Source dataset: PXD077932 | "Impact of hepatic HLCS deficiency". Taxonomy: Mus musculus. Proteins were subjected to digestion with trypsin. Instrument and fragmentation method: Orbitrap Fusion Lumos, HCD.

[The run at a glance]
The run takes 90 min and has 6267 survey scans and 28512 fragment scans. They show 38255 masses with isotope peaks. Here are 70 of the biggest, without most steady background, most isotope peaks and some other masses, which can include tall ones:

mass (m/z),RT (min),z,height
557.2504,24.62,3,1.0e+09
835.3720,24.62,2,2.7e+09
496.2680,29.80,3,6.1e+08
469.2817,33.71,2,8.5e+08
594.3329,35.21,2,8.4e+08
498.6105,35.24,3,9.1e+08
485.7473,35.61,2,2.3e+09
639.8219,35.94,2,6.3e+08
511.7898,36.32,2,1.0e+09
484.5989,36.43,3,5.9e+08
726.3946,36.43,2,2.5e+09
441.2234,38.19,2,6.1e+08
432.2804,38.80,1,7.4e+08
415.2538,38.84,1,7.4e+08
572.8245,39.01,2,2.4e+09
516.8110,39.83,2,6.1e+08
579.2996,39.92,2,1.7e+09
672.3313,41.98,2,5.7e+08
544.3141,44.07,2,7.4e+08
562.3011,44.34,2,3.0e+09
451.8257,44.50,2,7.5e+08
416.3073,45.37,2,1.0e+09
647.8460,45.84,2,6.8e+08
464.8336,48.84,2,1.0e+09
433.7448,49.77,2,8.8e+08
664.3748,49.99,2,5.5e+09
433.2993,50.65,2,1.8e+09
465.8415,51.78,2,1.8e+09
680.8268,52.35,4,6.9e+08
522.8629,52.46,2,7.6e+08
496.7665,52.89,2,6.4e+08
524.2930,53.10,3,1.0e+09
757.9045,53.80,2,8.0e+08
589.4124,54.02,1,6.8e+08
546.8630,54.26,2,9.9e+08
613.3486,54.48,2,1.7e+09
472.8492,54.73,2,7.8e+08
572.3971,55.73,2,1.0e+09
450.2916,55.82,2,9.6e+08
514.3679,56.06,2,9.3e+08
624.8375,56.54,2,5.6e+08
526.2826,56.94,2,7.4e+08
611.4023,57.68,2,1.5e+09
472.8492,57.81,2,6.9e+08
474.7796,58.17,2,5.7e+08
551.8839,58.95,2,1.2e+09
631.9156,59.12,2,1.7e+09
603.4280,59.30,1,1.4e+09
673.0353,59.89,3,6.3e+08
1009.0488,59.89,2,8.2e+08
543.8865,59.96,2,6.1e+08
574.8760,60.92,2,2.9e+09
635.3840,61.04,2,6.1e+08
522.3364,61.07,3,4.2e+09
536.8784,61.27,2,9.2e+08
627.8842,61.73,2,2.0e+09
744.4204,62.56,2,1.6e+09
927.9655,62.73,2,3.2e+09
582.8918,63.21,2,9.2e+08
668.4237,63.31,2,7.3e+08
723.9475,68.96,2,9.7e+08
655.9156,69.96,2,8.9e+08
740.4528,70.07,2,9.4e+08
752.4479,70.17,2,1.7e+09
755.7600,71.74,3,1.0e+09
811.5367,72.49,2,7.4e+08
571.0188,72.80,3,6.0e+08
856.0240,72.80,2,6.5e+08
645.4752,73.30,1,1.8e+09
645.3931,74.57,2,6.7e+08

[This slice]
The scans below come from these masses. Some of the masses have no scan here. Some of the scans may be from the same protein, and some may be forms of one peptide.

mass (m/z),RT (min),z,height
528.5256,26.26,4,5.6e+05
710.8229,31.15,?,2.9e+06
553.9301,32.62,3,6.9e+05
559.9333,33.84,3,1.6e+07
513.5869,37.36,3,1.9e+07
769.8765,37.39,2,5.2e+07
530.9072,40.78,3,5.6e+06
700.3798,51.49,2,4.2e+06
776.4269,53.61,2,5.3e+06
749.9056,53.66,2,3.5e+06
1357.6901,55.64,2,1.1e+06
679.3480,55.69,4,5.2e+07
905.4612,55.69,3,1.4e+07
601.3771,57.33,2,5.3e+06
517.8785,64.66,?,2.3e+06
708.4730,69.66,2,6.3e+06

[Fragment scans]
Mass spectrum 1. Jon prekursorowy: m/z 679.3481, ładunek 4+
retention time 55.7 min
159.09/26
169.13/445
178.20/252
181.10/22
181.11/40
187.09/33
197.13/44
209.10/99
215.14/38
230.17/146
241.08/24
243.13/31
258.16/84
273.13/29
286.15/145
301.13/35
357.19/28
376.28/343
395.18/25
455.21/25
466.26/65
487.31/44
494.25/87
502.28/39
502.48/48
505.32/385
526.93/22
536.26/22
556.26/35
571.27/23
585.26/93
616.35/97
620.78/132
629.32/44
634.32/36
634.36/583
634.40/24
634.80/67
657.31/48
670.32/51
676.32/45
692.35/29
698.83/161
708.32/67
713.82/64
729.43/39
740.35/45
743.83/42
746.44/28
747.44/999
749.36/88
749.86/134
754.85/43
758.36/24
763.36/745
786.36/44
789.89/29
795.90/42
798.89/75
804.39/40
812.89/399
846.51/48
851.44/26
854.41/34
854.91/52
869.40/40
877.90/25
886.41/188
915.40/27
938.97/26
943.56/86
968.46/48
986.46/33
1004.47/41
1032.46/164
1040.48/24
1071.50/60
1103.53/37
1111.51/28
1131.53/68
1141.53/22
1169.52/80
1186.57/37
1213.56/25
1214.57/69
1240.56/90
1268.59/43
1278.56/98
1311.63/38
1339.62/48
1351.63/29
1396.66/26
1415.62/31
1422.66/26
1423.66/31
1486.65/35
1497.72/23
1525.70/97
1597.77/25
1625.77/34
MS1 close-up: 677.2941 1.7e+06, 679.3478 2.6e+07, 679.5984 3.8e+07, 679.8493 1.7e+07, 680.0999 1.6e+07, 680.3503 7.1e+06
Assignment: VWAHYEERPVEEVM(+15.99)PVLEEK(+229.16)
Match confidence: secure
Source protein: Staphylococcal nuclease domain-containing protein 1 (Snd1, Q78PY7)
Peaks accounted for: 159.09 -> immonium W; 169.13 -> int. PV-CO; 181.11 -> int. AH-CO; 197.13 -> int. PV; 209.10 -> int. AH; 215.14 -> int. LE-CO; 230.17 -> intact tag; 243.13 -> int. LE; 258.16 -> a2; 273.13 -> int. HY-CO; 286.15 -> b2; 301.13 -> int. HY; 357.19 -> b3; 376.28 -> y1; 395.18 -> int. WAH; 455.21 -> int. PVEE; 466.26 -> a4; 487.31 -> y2-H2O; 494.25 -> b4; 505.32 -> y2; 536.26 -> b8++; 616.35 -> y3-H2O; 629.32 -> a5; 634.32 -> b10++; 634.36 -> y3; 657.31 -> b5; 698.83 -> b11++; 729.43 -> y4-H2O; 747.44 -> y4; 758.36 -> a6; 763.36 -> b12++; 786.36 -> b6; 812.89 -> b13++; 846.51 -> y5; 877.90 -> b14-NH3++; 886.41 -> b14++; 915.40 -> b7; 943.56 -> y6; 1071.50 -> b8; 1396.66 -> b11; 1497.72 -> a12; 1525.70 -> b12

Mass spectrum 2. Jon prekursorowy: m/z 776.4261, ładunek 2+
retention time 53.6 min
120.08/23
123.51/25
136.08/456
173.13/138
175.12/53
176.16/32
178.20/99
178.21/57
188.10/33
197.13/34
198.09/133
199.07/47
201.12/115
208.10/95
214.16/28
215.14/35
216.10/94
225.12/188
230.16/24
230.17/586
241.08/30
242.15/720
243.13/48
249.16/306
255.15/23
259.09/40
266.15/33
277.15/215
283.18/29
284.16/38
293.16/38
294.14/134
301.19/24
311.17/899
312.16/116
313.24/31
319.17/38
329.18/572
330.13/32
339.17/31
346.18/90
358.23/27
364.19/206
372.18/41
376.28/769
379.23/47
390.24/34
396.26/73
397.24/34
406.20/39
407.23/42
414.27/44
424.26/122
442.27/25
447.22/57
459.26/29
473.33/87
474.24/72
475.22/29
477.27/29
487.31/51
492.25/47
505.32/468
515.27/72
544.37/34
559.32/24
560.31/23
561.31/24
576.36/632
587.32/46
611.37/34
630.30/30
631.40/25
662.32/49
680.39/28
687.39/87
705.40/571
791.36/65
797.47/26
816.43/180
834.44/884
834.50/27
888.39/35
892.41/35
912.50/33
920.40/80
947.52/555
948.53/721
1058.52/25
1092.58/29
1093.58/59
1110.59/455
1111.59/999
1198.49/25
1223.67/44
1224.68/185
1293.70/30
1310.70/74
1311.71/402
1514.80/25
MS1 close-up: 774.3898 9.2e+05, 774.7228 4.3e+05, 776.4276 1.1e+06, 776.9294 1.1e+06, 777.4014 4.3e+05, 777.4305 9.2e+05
Assignment: LQSIYIEEAEK(+229.16)
Match confidence: secure
Source protein: Microtubule-associated tumor suppressor 1 homolog (Mtus1, Q5HZI1)
Peaks accounted for: 136.08 -> immonium Y; 173.13 -> int. SI-CO; 188.10 -> int. QS-CO; 198.09 -> int. QS-H2O; 201.12 -> int. SI; 214.16 -> a2; 215.14 -> int. IE-CO; 216.10 -> int. QS; 225.12 -> b2-NH3; 230.17 -> intact tag; 241.08 -> int. EE-H2O; 242.15 -> b2; 243.13 -> int. IE; 249.16 -> int. IY-CO; 259.09 -> int. EE; 277.15 -> int. IY; 301.19 -> a3; 311.17 -> b3-H2O; 312.16 -> b3-NH3; 329.18 -> b3; 330.13 -> int. EEA; 346.18 -> int. SIY-H2O; 364.19 -> int. SIY; 372.18 -> int. IEE; 376.28 -> y1; 390.24 -> int. IYI; 406.20 -> int. YIE; 414.27 -> a4; 424.26 -> b4-H2O; 442.27 -> b4; 477.27 -> int. SIYI; 487.31 -> y2-H2O; 492.25 -> int. QSIY; 505.32 -> y2; 559.32 -> y3-NH3; 576.36 -> y3; 587.32 -> b5-H2O; 687.39 -> y4-H2O; 705.40 -> y4; 816.43 -> y5-H2O; 834.44 -> y5; 947.52 -> y6; 1092.58 -> y7-H2O; 1110.59 -> y7; 1223.67 -> y8; 1310.70 -> y9

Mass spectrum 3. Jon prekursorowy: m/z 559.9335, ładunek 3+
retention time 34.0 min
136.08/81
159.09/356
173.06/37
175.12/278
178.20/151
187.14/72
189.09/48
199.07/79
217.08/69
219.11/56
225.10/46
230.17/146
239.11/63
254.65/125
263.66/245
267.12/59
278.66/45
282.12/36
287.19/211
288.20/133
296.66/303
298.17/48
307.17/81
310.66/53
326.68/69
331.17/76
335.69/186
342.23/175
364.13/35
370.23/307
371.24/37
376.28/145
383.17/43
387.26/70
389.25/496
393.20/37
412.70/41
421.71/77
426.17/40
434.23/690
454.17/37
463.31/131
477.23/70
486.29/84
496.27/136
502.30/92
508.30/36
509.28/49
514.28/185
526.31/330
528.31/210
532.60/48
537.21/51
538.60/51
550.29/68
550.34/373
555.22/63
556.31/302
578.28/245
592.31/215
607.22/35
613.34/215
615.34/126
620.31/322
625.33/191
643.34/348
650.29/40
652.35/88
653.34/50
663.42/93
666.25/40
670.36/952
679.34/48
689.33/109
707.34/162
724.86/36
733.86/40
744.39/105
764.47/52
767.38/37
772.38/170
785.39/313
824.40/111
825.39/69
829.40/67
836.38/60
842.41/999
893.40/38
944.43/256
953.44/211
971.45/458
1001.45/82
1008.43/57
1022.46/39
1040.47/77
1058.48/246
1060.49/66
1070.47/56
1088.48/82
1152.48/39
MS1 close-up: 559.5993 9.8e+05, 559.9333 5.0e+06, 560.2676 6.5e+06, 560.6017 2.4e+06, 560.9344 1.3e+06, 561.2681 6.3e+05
Assignment: (+229.16)-GM(+15.99)WSEGN(+0.98)GSHTIR
Match confidence: secure
Source protein: Staphylococcal nuclease domain-containing protein 1 (Snd1, Q78PY7)
Peaks accounted for: 159.09 -> immonium W; 173.06 -> int. GN(+0.98); 175.12 -> y1; 189.09 -> int. SE-CO; 199.07 -> int. SE-H2O; 217.08 -> int. SE; 225.10 -> int. SH; 230.17 -> intact tag; 239.11 -> int. HT; 254.65 -> y4-H2O++; 263.66 -> y4++; 282.12 -> int. GSH; 287.19 -> b1; 288.20 -> y2; 298.17 -> y5-H2O++; 307.17 -> y5++; 326.68 -> y6-H2O++; 335.69 -> y6++; 370.23 -> b2-CH4SO; 371.24 -> y3-H2O; 383.17 -> int. GSHT; 389.25 -> y3; 393.20 -> y7++; 412.70 -> y8-H2O++; 421.71 -> y8++; 434.23 -> b2; 477.23 -> y9-H2O++; 508.30 -> y4-H2O; 509.28 -> y4-NH3; 526.31 -> y4; 538.60 -> parent-CH4SO+++; 556.31 -> b3-CH4SO; 592.31 -> a3; 613.34 -> y5; 620.31 -> b3; 643.34 -> b4-CH4SO; 652.35 -> y6-H2O; 653.34 -> y6-NH3; 670.36 -> y6; 679.34 -> a4; 689.33 -> b4-H2O; 707.34 -> b4; 767.38 -> y7-H2O; 772.38 -> b5-CH4SO; 785.39 -> y7; 824.40 -> y8-H2O; 825.39 -> y8-NH3; 829.40 -> b6-CH4SO; 836.38 -> b5; 842.41 -> y8; 893.40 -> b6; 944.43 -> b7-CH4SO; 953.44 -> y9-H2O; 971.45 -> y9; 1001.45 -> b8-CH4SO; 1008.43 -> b7; 1040.47 -> y10-H2O; 1058.48 -> y10; 1088.48 -> b9-CH4SO; 1152.48 -> b9

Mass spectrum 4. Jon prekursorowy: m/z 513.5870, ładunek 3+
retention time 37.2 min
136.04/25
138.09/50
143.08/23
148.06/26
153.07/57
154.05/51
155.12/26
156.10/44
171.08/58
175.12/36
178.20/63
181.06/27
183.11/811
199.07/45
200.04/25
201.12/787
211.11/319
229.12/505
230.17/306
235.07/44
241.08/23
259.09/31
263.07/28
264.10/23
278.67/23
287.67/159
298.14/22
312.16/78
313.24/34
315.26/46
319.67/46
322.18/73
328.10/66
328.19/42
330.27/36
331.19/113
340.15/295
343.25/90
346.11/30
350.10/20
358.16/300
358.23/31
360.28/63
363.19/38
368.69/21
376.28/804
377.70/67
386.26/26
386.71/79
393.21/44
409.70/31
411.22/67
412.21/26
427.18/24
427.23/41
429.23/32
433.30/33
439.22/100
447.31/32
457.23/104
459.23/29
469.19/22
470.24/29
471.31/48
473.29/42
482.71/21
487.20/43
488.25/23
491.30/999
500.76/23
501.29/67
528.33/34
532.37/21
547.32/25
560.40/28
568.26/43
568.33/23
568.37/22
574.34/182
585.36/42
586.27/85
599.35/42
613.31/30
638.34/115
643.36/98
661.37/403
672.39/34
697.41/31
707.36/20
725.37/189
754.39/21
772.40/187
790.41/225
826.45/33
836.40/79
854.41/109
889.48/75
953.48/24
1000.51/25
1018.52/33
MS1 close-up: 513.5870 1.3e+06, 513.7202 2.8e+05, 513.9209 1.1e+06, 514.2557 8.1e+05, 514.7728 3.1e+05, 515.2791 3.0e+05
Assignment: EVEVEVESM(+15.99)DK(+229.16)
Match confidence: secure
Source protein: Staphylococcal nuclease domain-containing protein 1 (Snd1, Q78PY7)
Peaks accounted for: 201.12 -> a2; 211.11 -> b2-H2O; 229.12 -> b2; 230.17 -> intact tag; 235.07 -> int. SM(+15.99); 263.07 -> int. M(+15.99)D; 287.67 -> y3-CH4SO++; 319.67 -> y3++; 328.19 -> int. VEV; 331.19 -> y4-CH4SO++; 340.15 -> b3-H2O; 350.10 -> int. SM(+15.99)D; 358.16 -> b3; 363.19 -> y4++; 376.28 -> y1; 429.23 -> a4; 439.22 -> b4-H2O; 457.23 -> b4; 473.29 -> y2-H2O; 491.30 -> y2; 568.26 -> b5-H2O; 574.34 -> y3-CH4SO; 586.27 -> b5; 638.34 -> y3; 661.37 -> y4-CH4SO; 707.36 -> y4-H2O; 725.37 -> y4; 790.41 -> y5-CH4SO; 836.40 -> y5-H2O; 854.41 -> y5; 889.48 -> y6-CH4SO; 953.48 -> y6; 1018.52 -> y7-CH4SO

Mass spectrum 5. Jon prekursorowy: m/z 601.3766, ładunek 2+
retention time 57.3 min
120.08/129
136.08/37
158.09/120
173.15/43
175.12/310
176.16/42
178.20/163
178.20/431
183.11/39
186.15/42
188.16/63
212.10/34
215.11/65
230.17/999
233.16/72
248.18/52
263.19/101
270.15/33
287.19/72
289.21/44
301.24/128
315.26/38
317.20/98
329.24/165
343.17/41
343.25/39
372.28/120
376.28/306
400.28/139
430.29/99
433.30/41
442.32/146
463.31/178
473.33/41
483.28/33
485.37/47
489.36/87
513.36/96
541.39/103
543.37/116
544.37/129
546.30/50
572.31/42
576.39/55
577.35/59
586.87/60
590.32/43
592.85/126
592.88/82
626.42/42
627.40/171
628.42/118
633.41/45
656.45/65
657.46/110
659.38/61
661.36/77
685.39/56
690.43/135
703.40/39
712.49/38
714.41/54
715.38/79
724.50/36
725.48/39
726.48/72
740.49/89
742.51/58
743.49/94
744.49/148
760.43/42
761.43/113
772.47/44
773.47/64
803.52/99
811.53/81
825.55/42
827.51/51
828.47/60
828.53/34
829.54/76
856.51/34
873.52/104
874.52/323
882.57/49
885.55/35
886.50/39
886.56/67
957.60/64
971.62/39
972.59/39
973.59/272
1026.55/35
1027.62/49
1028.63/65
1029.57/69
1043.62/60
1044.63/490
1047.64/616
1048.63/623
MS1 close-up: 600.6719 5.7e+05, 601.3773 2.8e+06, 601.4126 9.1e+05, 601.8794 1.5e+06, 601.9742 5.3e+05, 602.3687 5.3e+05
Assignment: (+229.16)-SLLLSVNAR
Match confidence: favoured
Peaks accounted for: 158.09 -> y1-NH3; 175.12 -> y1; 230.17 -> intact tag; 289.21 -> a1; 317.20 -> b1; 343.17 -> y3-NH3; 430.29 -> b2; 543.37 -> b3; 546.30 -> y5; 656.45 -> b4; 659.38 -> y6; 725.48 -> b5-H2O; 743.49 -> b5; 772.47 -> y7; 885.55 -> y8
Probably mixed in: (+229.16)-GLINLSK(+229.16) (2+), giving 376.28 -> y1; 400.28 -> b2; 463.31 -> y2; 513.36 -> b3; 576.39 -> y3; 627.40 -> b4; 690.43 -> y4; 740.49 -> b5; 803.52 -> y5

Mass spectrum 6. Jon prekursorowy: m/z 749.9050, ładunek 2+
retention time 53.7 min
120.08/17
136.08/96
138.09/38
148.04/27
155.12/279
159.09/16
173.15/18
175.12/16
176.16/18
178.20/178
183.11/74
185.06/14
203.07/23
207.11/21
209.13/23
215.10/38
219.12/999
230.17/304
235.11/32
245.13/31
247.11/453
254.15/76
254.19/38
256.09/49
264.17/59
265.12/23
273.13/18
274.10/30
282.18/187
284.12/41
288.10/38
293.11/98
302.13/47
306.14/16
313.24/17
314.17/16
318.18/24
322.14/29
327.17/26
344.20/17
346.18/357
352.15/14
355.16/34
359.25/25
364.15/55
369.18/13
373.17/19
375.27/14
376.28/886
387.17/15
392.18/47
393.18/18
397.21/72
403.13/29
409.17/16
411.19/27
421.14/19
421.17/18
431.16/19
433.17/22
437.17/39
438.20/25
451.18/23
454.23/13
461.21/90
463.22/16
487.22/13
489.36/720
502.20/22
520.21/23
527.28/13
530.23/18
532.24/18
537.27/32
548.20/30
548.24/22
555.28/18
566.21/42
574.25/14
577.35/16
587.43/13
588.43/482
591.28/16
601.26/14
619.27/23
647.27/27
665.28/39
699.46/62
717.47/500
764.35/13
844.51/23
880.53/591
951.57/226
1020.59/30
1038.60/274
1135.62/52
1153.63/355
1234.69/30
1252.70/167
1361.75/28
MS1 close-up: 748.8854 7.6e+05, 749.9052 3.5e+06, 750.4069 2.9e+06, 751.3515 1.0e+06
Assignment: M(+15.99)VVDSAYEVIK(+229.16)
Match confidence: secure
Source protein: L-lactate dehydrogenase B chain (Ldhb, P16125)
Peaks accounted for: 136.08 -> immonium Y; 183.11 -> b2-CH4SO; 185.06 -> int. DS-H2O; 203.07 -> int. DS; 207.11 -> int. AY-CO; 215.10 -> int. VD; 219.12 -> a2; 230.17 -> intact tag; 235.11 -> int. AY; 247.11 -> b2; 256.09 -> int. DSA-H2O; 265.12 -> int. YE-CO; 274.10 -> int. DSA; 282.18 -> b3-CH4SO; 284.12 -> int. VDS-H2O; 293.11 -> int. YE; 302.13 -> int. VDS; 314.17 -> int. VVD; 318.18 -> a3; 322.14 -> int. SAY; 346.18 -> b3; 359.25 -> y1-NH3; 364.15 -> int. AYE; 373.17 -> int. VDSA; 376.28 -> y1; 392.18 -> int. YEV; 397.21 -> b4-CH4SO; 437.17 -> int. DSAY; 451.18 -> int. SAYE; 461.21 -> b4; 463.22 -> int. AYEV; 489.36 -> y2; 530.23 -> b5-H2O; 548.24 -> b5; 555.28 -> b6-CH4SO; 588.43 -> y3; 591.28 -> a6; 601.26 -> b6-H2O; 619.27 -> b6; 699.46 -> y4-H2O; 717.47 -> y4; 880.53 -> y5; 951.57 -> y6; 1020.59 -> y7-H2O; 1038.60 -> y7; 1135.62 -> y8-H2O; 1153.63 -> y8; 1234.69 -> y9-H2O; 1252.70 -> y9

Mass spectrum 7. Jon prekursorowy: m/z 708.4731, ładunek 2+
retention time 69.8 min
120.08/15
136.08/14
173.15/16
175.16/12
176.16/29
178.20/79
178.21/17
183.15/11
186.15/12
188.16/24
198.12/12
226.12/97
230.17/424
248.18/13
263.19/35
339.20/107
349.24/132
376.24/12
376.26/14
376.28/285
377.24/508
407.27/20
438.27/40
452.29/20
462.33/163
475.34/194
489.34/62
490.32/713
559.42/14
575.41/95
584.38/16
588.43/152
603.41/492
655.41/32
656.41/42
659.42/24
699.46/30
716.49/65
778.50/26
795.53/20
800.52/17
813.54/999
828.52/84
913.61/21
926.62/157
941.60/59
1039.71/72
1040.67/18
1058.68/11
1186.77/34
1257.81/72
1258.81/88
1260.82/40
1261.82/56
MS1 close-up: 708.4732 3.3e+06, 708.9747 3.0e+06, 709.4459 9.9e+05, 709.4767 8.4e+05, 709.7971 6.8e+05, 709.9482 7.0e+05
Assignment: (+229.16)-FIIPQIVK(+229.16)
Match confidence: secure
Source protein: L-lactate dehydrogenase B chain (Ldhb, P16125)
Peaks accounted for: 120.08 -> immonium F; 198.12 -> int. PQ-CO; 226.12 -> int. PQ; 230.17 -> intact tag; 339.20 -> int. IPQ; 349.24 -> a1; 376.28 -> y1; 377.24 -> b1; 407.27 -> y5++; 438.27 -> int. PQIV; 452.29 -> int. IIPQ; 462.33 -> a2; 475.34 -> y2; 490.32 -> b2; 575.41 -> a3; 588.43 -> y3; 603.41 -> b3; 716.49 -> y4; 800.52 -> a5; 813.54 -> y5; 828.52 -> b5; 913.61 -> a6; 926.62 -> y6; 941.60 -> b6; 1039.71 -> y7; 1040.67 -> b7

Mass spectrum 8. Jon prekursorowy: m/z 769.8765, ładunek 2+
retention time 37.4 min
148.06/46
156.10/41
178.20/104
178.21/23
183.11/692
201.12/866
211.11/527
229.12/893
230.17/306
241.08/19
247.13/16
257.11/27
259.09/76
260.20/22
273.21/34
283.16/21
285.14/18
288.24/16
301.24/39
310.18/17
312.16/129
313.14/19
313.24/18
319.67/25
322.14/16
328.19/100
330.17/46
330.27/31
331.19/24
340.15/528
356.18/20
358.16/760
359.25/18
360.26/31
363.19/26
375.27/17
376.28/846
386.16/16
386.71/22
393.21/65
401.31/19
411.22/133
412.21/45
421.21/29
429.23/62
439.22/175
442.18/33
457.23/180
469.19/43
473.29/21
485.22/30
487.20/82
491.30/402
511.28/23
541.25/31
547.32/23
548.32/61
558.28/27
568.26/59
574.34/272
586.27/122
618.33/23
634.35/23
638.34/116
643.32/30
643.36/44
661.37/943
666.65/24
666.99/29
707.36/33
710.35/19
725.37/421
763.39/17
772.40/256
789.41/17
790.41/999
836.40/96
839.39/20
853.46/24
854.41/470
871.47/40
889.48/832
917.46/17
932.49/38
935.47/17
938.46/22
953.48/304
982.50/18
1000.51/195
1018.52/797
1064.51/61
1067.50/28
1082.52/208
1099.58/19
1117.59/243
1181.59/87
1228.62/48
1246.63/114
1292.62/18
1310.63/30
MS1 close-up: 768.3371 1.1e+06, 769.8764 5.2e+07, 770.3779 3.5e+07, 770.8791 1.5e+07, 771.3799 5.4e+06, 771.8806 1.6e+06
The same neutral mass as scan 4, in a different charge state and at about the same time. Recurring here: that scan's b4, b5, y1, y2, y3, y4, y5 and y6.
Assignment: EVEVEVESM(+15.99)DK(+229.16)
Match confidence: secure
Source protein: Staphylococcal nuclease domain-containing protein 1 (Snd1, Q78PY7)
Peaks accounted for: 201.12 -> a2; 211.11 -> b2-H2O; 229.12 -> b2; 230.17 -> intact tag; 310.18 -> int. VEV-H2O; 328.19 -> int. VEV; 330.17 -> a3; 340.15 -> b3-H2O; 358.16 -> b3; 359.25 -> y1-NH3; 376.28 -> y1; 429.23 -> a4; 439.22 -> b4-H2O; 457.23 -> b4; 473.29 -> y2-H2O; 491.30 -> y2; 558.28 -> a5; 568.26 -> b5-H2O; 574.34 -> y3-CH4SO; 586.27 -> b5; 638.34 -> y3; 661.37 -> y4-CH4SO; 707.36 -> y4-H2O; 725.37 -> y4; 790.41 -> y5-CH4SO; 836.40 -> y5-H2O; 854.41 -> y5; 889.48 -> y6-CH4SO; 935.47 -> y6-H2O; 953.48 -> y6; 1018.52 -> y7-CH4SO; 1064.51 -> y7-H2O; 1082.52 -> y7; 1117.59 -> y8-CH4SO; 1181.59 -> y8; 1246.63 -> y9-CH4SO; 1292.62 -> y9-H2O; 1310.63 -> y9

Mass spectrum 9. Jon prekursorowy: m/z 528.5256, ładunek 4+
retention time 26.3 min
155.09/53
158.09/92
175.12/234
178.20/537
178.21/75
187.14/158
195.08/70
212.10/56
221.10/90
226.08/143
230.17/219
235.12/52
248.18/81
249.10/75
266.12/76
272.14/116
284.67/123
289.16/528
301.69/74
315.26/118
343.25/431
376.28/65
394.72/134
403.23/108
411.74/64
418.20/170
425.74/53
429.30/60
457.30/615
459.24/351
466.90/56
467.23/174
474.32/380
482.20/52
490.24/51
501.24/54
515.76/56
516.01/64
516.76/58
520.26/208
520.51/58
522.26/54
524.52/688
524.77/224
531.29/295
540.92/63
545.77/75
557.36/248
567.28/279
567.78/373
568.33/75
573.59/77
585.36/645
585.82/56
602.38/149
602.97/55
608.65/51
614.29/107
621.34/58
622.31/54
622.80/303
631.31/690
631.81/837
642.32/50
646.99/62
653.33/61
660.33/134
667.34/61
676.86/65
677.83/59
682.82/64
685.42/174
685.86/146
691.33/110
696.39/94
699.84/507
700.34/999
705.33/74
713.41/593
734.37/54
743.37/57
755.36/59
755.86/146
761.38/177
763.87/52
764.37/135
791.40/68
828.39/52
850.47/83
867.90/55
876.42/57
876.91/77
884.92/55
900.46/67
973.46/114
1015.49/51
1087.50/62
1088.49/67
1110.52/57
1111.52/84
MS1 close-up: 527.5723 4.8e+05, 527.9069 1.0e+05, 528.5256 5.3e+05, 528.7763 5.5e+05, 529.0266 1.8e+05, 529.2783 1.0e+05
Assignment: (+229.16)-LNQQHQTDRTELENR
Match confidence: secure
Source protein: Microtubule-associated tumor suppressor 1 homolog (Mtus1, Q5HZI1)
Peaks accounted for: 158.09 -> y1-NH3; 175.12 -> y1; 230.17 -> intact tag; 266.12 -> int. QH; 272.14 -> y2-NH3; 289.16 -> y2; 315.26 -> a1; 343.25 -> b1; 418.20 -> y3; 425.74 -> b5++; 429.30 -> a2; 457.30 -> b2; 459.24 -> y7++; 466.90 -> y11+++; 482.20 -> int. HQTD; 501.24 -> int. QTDR; 516.76 -> y8++; 531.29 -> y4; 557.36 -> a3; 567.28 -> y9++; 567.78 -> y9++ isotope; 568.33 -> b3-NH3; 585.36 -> b3; 622.31 -> y10-H2O++; 622.80 -> y10-NH3++; 631.31 -> y10++; 631.81 -> y10++ isotope; 642.32 -> y5-H2O; 660.33 -> y5; 667.34 -> b9-NH3++; 685.42 -> a4; 691.33 -> y11-NH3++; 696.39 -> b4-NH3; 699.84 -> y11++; 713.41 -> b4; 743.37 -> y6-H2O; 755.36 -> y12-NH3++; 761.38 -> y6; 763.87 -> y12++; 850.47 -> b5; 884.92 -> y14++; 900.46 -> y7-NH3; 1015.49 -> y8-NH3

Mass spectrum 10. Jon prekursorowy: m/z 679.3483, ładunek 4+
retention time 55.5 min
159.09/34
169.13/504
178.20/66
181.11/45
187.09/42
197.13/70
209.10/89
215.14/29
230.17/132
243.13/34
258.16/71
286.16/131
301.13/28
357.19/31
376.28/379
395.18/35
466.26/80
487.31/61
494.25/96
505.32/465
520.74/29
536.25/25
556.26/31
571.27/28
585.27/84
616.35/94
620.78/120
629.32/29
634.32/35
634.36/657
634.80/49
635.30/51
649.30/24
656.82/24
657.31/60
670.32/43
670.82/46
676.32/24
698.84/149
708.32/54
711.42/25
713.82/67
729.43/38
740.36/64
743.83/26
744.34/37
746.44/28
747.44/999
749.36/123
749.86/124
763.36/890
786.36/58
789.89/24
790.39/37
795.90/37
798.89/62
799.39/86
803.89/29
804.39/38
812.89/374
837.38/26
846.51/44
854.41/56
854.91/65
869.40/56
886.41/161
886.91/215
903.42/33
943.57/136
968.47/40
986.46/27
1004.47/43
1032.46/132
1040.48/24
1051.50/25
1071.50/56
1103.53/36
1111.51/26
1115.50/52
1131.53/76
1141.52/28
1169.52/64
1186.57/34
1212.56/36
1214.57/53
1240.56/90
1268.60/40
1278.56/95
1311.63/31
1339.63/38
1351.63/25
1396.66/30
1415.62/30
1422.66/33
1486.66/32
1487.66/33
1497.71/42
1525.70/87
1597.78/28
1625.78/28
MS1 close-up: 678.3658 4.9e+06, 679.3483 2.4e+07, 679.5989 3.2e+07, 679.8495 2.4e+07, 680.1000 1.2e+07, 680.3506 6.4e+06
Same precursor as scan 1 and at about the same time. Recurring here: that scan's b13++, b14++, y1, y2, y3, y4, y5 and y6.
Assignment: VWAHYEERPVEEVM(+15.99)PVLEEK(+229.16)
Match confidence: secure
Source protein: Staphylococcal nuclease domain-containing protein 1 (Snd1, Q78PY7)
Peaks accounted for: 159.09 -> immonium W; 169.13 -> int. PV-CO; 181.11 -> int. AH-CO; 197.13 -> int. PV; 209.10 -> int. AH; 215.14 -> int. LE-CO; 230.17 -> intact tag; 243.13 -> int. LE; 258.16 -> a2; 286.16 -> b2; 301.13 -> int. HY; 357.19 -> b3; 376.28 -> y1; 395.18 -> int. WAH; 466.26 -> a4; 487.31 -> y2-H2O; 494.25 -> b4; 505.32 -> y2; 536.25 -> b8++; 616.35 -> y3-H2O; 629.32 -> a5; 634.32 -> b10++; 634.36 -> y3; 657.31 -> b5; 698.84 -> b11++; 729.43 -> y4-H2O; 747.44 -> y4; 763.36 -> b12++; 786.36 -> b6; 803.89 -> b13-H2O++; 804.39 -> b13-H2O++ isotope; 812.89 -> b13++; 846.51 -> y5; 886.41 -> b14++; 886.91 -> b14++ isotope; 943.57 -> y6; 1071.50 -> b8; 1396.66 -> b11; 1497.71 -> a12; 1525.70 -> b12

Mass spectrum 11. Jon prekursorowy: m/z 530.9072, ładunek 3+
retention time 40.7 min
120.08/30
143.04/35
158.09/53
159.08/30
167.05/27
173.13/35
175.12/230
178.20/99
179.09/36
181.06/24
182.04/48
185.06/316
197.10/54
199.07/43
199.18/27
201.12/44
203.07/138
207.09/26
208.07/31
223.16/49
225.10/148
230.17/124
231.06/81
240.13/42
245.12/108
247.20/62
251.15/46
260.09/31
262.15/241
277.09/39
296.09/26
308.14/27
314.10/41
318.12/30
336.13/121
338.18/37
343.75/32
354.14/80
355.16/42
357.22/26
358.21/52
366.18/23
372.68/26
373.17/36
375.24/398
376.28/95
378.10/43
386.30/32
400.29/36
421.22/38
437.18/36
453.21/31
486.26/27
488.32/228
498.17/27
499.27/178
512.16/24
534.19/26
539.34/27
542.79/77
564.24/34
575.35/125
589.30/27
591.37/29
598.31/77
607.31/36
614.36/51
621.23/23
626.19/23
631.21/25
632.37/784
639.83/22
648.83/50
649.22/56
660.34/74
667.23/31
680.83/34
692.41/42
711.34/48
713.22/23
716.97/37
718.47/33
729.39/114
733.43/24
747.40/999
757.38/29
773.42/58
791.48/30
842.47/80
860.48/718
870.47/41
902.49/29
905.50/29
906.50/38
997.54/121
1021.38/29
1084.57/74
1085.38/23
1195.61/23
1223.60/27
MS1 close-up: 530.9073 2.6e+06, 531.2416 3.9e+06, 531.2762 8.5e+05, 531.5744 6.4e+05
Assignment: DDM(+15.99)ESHLDGSLISR
Match confidence: secure
Source protein: Isoform Alpha of Nectin-2 (Nectin2, P32507-2) (or a close relative)
Peaks accounted for: 158.09 -> y1-NH3; 173.13 -> int. SL-CO; 175.12 -> y1; 197.10 -> int. SH-CO; 201.12 -> int. SL; 203.07 -> a2; 207.09 -> int. SH-H2O; 223.16 -> int. HL-CO; 225.10 -> int. SH; 231.06 -> b2; 245.12 -> y2-NH3; 251.15 -> int. HL; 260.09 -> int. DGS; 262.15 -> y2; 277.09 -> int. M(+15.99)E; 314.10 -> b3-CH4SO; 336.13 -> int. ESH-H2O; 338.18 -> int. SHL; 354.14 -> int. ESH; 357.22 -> y3-H2O; 358.21 -> y3-NH3; 366.18 -> int. HLD; 373.17 -> int. LDGS; 375.24 -> y3; 378.10 -> b3; 453.21 -> int. SHLD; 488.32 -> y4; 499.27 -> y9++; 542.79 -> y10++; 575.35 -> y5; 598.31 -> y11-H2O++; 607.31 -> y11++; 614.36 -> y6-H2O; 632.37 -> y6; 648.83 -> y12-CH4SO++; 667.23 -> b6-CH4SO; 680.83 -> y12++; 713.22 -> b6-H2O; 729.39 -> y7-H2O; 747.40 -> y7; 842.47 -> y8-H2O; 860.48 -> y8; 997.54 -> y9; 1084.57 -> y10; 1085.38 -> b10-H2O; 1195.61 -> y11-H2O

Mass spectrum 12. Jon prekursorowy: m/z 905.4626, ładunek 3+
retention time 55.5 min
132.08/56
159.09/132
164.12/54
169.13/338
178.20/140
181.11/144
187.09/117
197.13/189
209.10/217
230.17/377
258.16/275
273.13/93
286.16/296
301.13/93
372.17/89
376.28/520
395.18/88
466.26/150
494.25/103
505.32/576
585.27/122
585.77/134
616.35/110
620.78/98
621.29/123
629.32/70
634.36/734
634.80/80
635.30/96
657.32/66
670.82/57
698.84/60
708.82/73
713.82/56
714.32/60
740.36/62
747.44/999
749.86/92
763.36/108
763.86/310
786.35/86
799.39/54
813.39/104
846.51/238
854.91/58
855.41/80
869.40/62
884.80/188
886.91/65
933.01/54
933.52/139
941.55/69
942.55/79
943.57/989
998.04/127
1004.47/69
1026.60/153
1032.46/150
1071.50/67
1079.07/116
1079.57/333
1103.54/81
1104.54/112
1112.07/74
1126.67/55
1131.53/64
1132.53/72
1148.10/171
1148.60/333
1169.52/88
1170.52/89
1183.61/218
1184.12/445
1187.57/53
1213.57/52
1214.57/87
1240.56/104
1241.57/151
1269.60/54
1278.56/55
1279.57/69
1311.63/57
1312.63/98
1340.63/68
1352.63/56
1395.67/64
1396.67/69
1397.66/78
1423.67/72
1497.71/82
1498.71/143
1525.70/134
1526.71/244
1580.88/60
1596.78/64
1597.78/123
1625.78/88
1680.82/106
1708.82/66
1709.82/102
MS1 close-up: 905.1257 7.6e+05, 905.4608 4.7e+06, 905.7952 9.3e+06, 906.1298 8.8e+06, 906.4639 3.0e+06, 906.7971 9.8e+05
Same neutral mass as scan 10, in a different charge state and at about the same time. Recurring here: that scan's b12, b12++, y1, y2, y3, y4, y5 and y6.
Assignment: VWAHYEERPVEEVM(+15.99)PVLEEK(+229.16)
Match confidence: secure
Source protein: Staphylococcal nuclease domain-containing protein 1 (Snd1, Q78PY7)
Peaks accounted for: 159.09 -> immonium W; 230.17 -> intact tag; 258.16 -> a2; 286.16 -> b2; 372.17 -> int. AHY; 376.28 -> y1; 395.18 -> int. WAH; 466.26 -> a4; 494.25 -> b4; 505.32 -> y2; 616.35 -> y3-H2O; 629.32 -> a5; 634.36 -> y3; 657.32 -> b5; 698.84 -> b11++; 747.44 -> y4; 763.36 -> b12++; 786.35 -> b6; 846.51 -> y5; 943.57 -> y6; 1026.60 -> y7-CH4SO; 1071.50 -> b8; 1396.67 -> b11; 1397.66 -> b11 isotope; 1497.71 -> a12; 1498.71 -> a12 isotope; 1525.70 -> b12; 1526.71 -> b12 isotope

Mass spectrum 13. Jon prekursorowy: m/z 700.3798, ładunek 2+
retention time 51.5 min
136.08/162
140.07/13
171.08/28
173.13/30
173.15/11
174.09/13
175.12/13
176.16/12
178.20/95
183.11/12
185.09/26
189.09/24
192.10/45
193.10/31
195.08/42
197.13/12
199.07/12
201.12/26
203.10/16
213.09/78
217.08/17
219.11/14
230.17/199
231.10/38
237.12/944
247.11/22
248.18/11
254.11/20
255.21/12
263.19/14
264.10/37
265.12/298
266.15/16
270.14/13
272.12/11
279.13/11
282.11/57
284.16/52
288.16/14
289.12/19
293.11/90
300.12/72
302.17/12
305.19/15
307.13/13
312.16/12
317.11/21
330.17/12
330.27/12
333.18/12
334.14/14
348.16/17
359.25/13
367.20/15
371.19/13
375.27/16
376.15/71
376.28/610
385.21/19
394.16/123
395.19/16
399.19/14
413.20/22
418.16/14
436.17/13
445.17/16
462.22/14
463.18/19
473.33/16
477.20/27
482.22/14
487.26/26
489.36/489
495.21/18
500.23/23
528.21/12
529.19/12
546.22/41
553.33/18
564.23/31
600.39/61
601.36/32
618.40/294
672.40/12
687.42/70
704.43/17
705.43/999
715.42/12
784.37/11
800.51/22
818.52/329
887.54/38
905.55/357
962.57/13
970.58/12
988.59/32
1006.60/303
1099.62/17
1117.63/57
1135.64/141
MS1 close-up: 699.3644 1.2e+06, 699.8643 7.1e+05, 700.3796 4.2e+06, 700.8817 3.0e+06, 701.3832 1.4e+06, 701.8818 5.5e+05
Assignment: TYETSLSEIK(+229.16)
Match confidence: secure
Source protein: Microtubule-associated tumor suppressor 1 homolog (Mtus1, Q5HZI1)
Peaks accounted for: 136.08 -> immonium Y; 171.08 -> int. TS-H2O; 173.13 -> int. SL-CO; 183.11 -> int. SL-H2O; 189.09 -> int. TS; 199.07 -> int. SE-H2O; 201.12 -> int. SL; 203.10 -> int. ET-CO; 213.09 -> int. ET-H2O; 217.08 -> int. SE; 230.17 -> intact tag; 231.10 -> int. ET; 237.12 -> a2; 247.11 -> b2-H2O; 265.12 -> b2; 270.14 -> int. SLS-H2O; 284.16 -> int. TSL-H2O; 288.16 -> int. SLS; 293.11 -> int. YE; 302.17 -> int. TSL; 312.16 -> int. LSE-H2O; 330.17 -> int. LSE; 359.25 -> y1-NH3; 376.15 -> b3-H2O; 376.28 -> y1; 394.16 -> b3; 477.20 -> b4-H2O; 489.36 -> y2; 495.21 -> b4; 564.23 -> b5-H2O; 600.39 -> y3-H2O; 618.40 -> y3; 687.42 -> y4-H2O; 705.43 -> y4; 800.51 -> y5-H2O; 818.52 -> y5; 887.54 -> y6-H2O; 905.55 -> y6; 988.59 -> y7-H2O; 1006.60 -> y7; 1117.63 -> y8-H2O; 1135.64 -> y8

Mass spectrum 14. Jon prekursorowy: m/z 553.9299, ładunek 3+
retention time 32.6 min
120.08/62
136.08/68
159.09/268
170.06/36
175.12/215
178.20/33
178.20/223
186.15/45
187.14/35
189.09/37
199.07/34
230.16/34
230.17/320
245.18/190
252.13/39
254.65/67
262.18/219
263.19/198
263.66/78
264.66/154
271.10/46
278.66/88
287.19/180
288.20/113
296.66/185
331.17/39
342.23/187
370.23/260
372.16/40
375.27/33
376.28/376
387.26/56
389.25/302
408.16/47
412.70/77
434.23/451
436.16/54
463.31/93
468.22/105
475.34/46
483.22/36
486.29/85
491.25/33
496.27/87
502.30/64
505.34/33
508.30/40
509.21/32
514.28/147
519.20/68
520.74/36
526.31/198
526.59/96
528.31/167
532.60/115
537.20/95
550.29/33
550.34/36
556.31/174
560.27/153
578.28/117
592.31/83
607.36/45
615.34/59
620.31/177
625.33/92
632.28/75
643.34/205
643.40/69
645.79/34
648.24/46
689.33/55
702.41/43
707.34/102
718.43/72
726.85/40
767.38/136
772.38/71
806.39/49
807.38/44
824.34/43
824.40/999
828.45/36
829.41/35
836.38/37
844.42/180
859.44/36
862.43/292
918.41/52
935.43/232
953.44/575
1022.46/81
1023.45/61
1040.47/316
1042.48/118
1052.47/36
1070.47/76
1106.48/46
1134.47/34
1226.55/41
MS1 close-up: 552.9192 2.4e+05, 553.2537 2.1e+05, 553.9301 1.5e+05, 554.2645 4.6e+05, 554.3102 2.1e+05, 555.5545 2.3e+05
Against scan 3, this peptide measures about 18.01 Da lighter. Recurring here: that scan's b3, b4, b5, y1, y2, y3, y4 and y4++. Shifted by that mass, divided by the ion's charge: scan 3's b9 to 1134.47, y7 to 767.38, y8 to 824.40, y8++ to 412.70, y9 to 953.44.
Assignment: (+229.16)-GM(+15.99)WSEGN(-17.03)GSHTIR
Match confidence: favoured
Source protein: Staphylococcal nuclease domain-containing protein 1 (Snd1, Q78PY7), if the peptide is right
Peaks accounted for: 159.09 -> immonium W; 175.12 -> y1; 230.17 -> intact tag; 254.65 -> y4-H2O++; 263.66 -> y4++; 287.19 -> b1; 288.20 -> y2; 370.23 -> b2-CH4SO; 389.25 -> y3; 412.70 -> y8++; 434.23 -> b2; 468.22 -> y9-H2O++; 508.30 -> y4-H2O; 520.74 -> y10++; 526.31 -> y4; 532.60 -> parent-CH4SO+++; 556.31 -> b3-CH4SO; 592.31 -> a3; 620.31 -> b3; 643.34 -> b4-CH4SO; 689.33 -> b4-H2O; 707.34 -> b4; 767.38 -> y7; 772.38 -> b5-CH4SO; 806.39 -> y8-H2O; 807.38 -> y8-NH3; 824.40 -> y8; 829.41 -> b6-CH4SO; 836.38 -> b5; 935.43 -> y9-H2O; 953.44 -> y9; 1022.46 -> y10-H2O; 1023.45 -> y10-NH3; 1040.47 -> y10; 1070.47 -> b9-CH4SO; 1106.48 -> a9; 1134.47 -> b9; 1226.55 -> y11

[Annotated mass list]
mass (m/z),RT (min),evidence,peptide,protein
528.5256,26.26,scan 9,(+229.16)-LNQQHQTDRTELENR,Mtus1
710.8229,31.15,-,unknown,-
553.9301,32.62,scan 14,(+229.16)-GM(+15.99)WSEGN(-17.03)GSHTIR (uncertain),"Snd1, if the peptide is right"
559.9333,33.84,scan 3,(+229.16)-GM(+15.99)WSEGN(+0.98)GSHTIR,Snd1
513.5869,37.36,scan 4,EVEVEVESM(+15.99)DK(+229.16),Snd1
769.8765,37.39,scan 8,EVEVEVESM(+15.99)DK(+229.16),Snd1
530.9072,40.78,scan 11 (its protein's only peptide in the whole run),DDM(+15.99)ESHLDGSLISR,Nectin2 (or a close relative) (rests on one peptide)
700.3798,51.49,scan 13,TYETSLSEIK(+229.16),Mtus1
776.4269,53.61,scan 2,LQSIYIEEAEK(+229.16),Mtus1
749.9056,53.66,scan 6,M(+15.99)VVDSAYEVIK(+229.16),Ldhb
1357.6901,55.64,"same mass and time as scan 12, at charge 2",VWAHYEERPVEEVM(+15.99)PVLEEK(+229.16),Snd1
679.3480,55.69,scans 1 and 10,VWAHYEERPVEEVM(+15.99)PVLEEK(+229.16),Snd1
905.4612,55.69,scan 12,VWAHYEERPVEEVM(+15.99)PVLEEK(+229.16),Snd1
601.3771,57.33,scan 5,(+229.16)-SLLLSVNAR (uncertain),-
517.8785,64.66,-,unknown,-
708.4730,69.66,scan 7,(+229.16)-FIIPQIVK(+229.16),Ldhb

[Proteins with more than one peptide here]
- Scans 1, 3, 4, 8, 10 and 12: 3 peptides of Staphylococcal nuclease domain-containing protein 1 (Snd1, Q78PY7). These scans cover residues 162-174, 593-603 and 657-676 of its 910 residues. Scan 14 may belong here too.
- Scans 2, 9 and 13: 3 peptides of Microtubule-associated tumor suppressor 1 homolog (Mtus1, Q5HZI1). These scans cover residues 932-946, 958-968 and 1005-1014 of its 1210 residues.
- Scans 6 and 7: 2 peptides of L-lactate dehydrogenase B chain (Ldhb, P16125). These scans cover residues 120-127 and 234-244 of its 334 residues.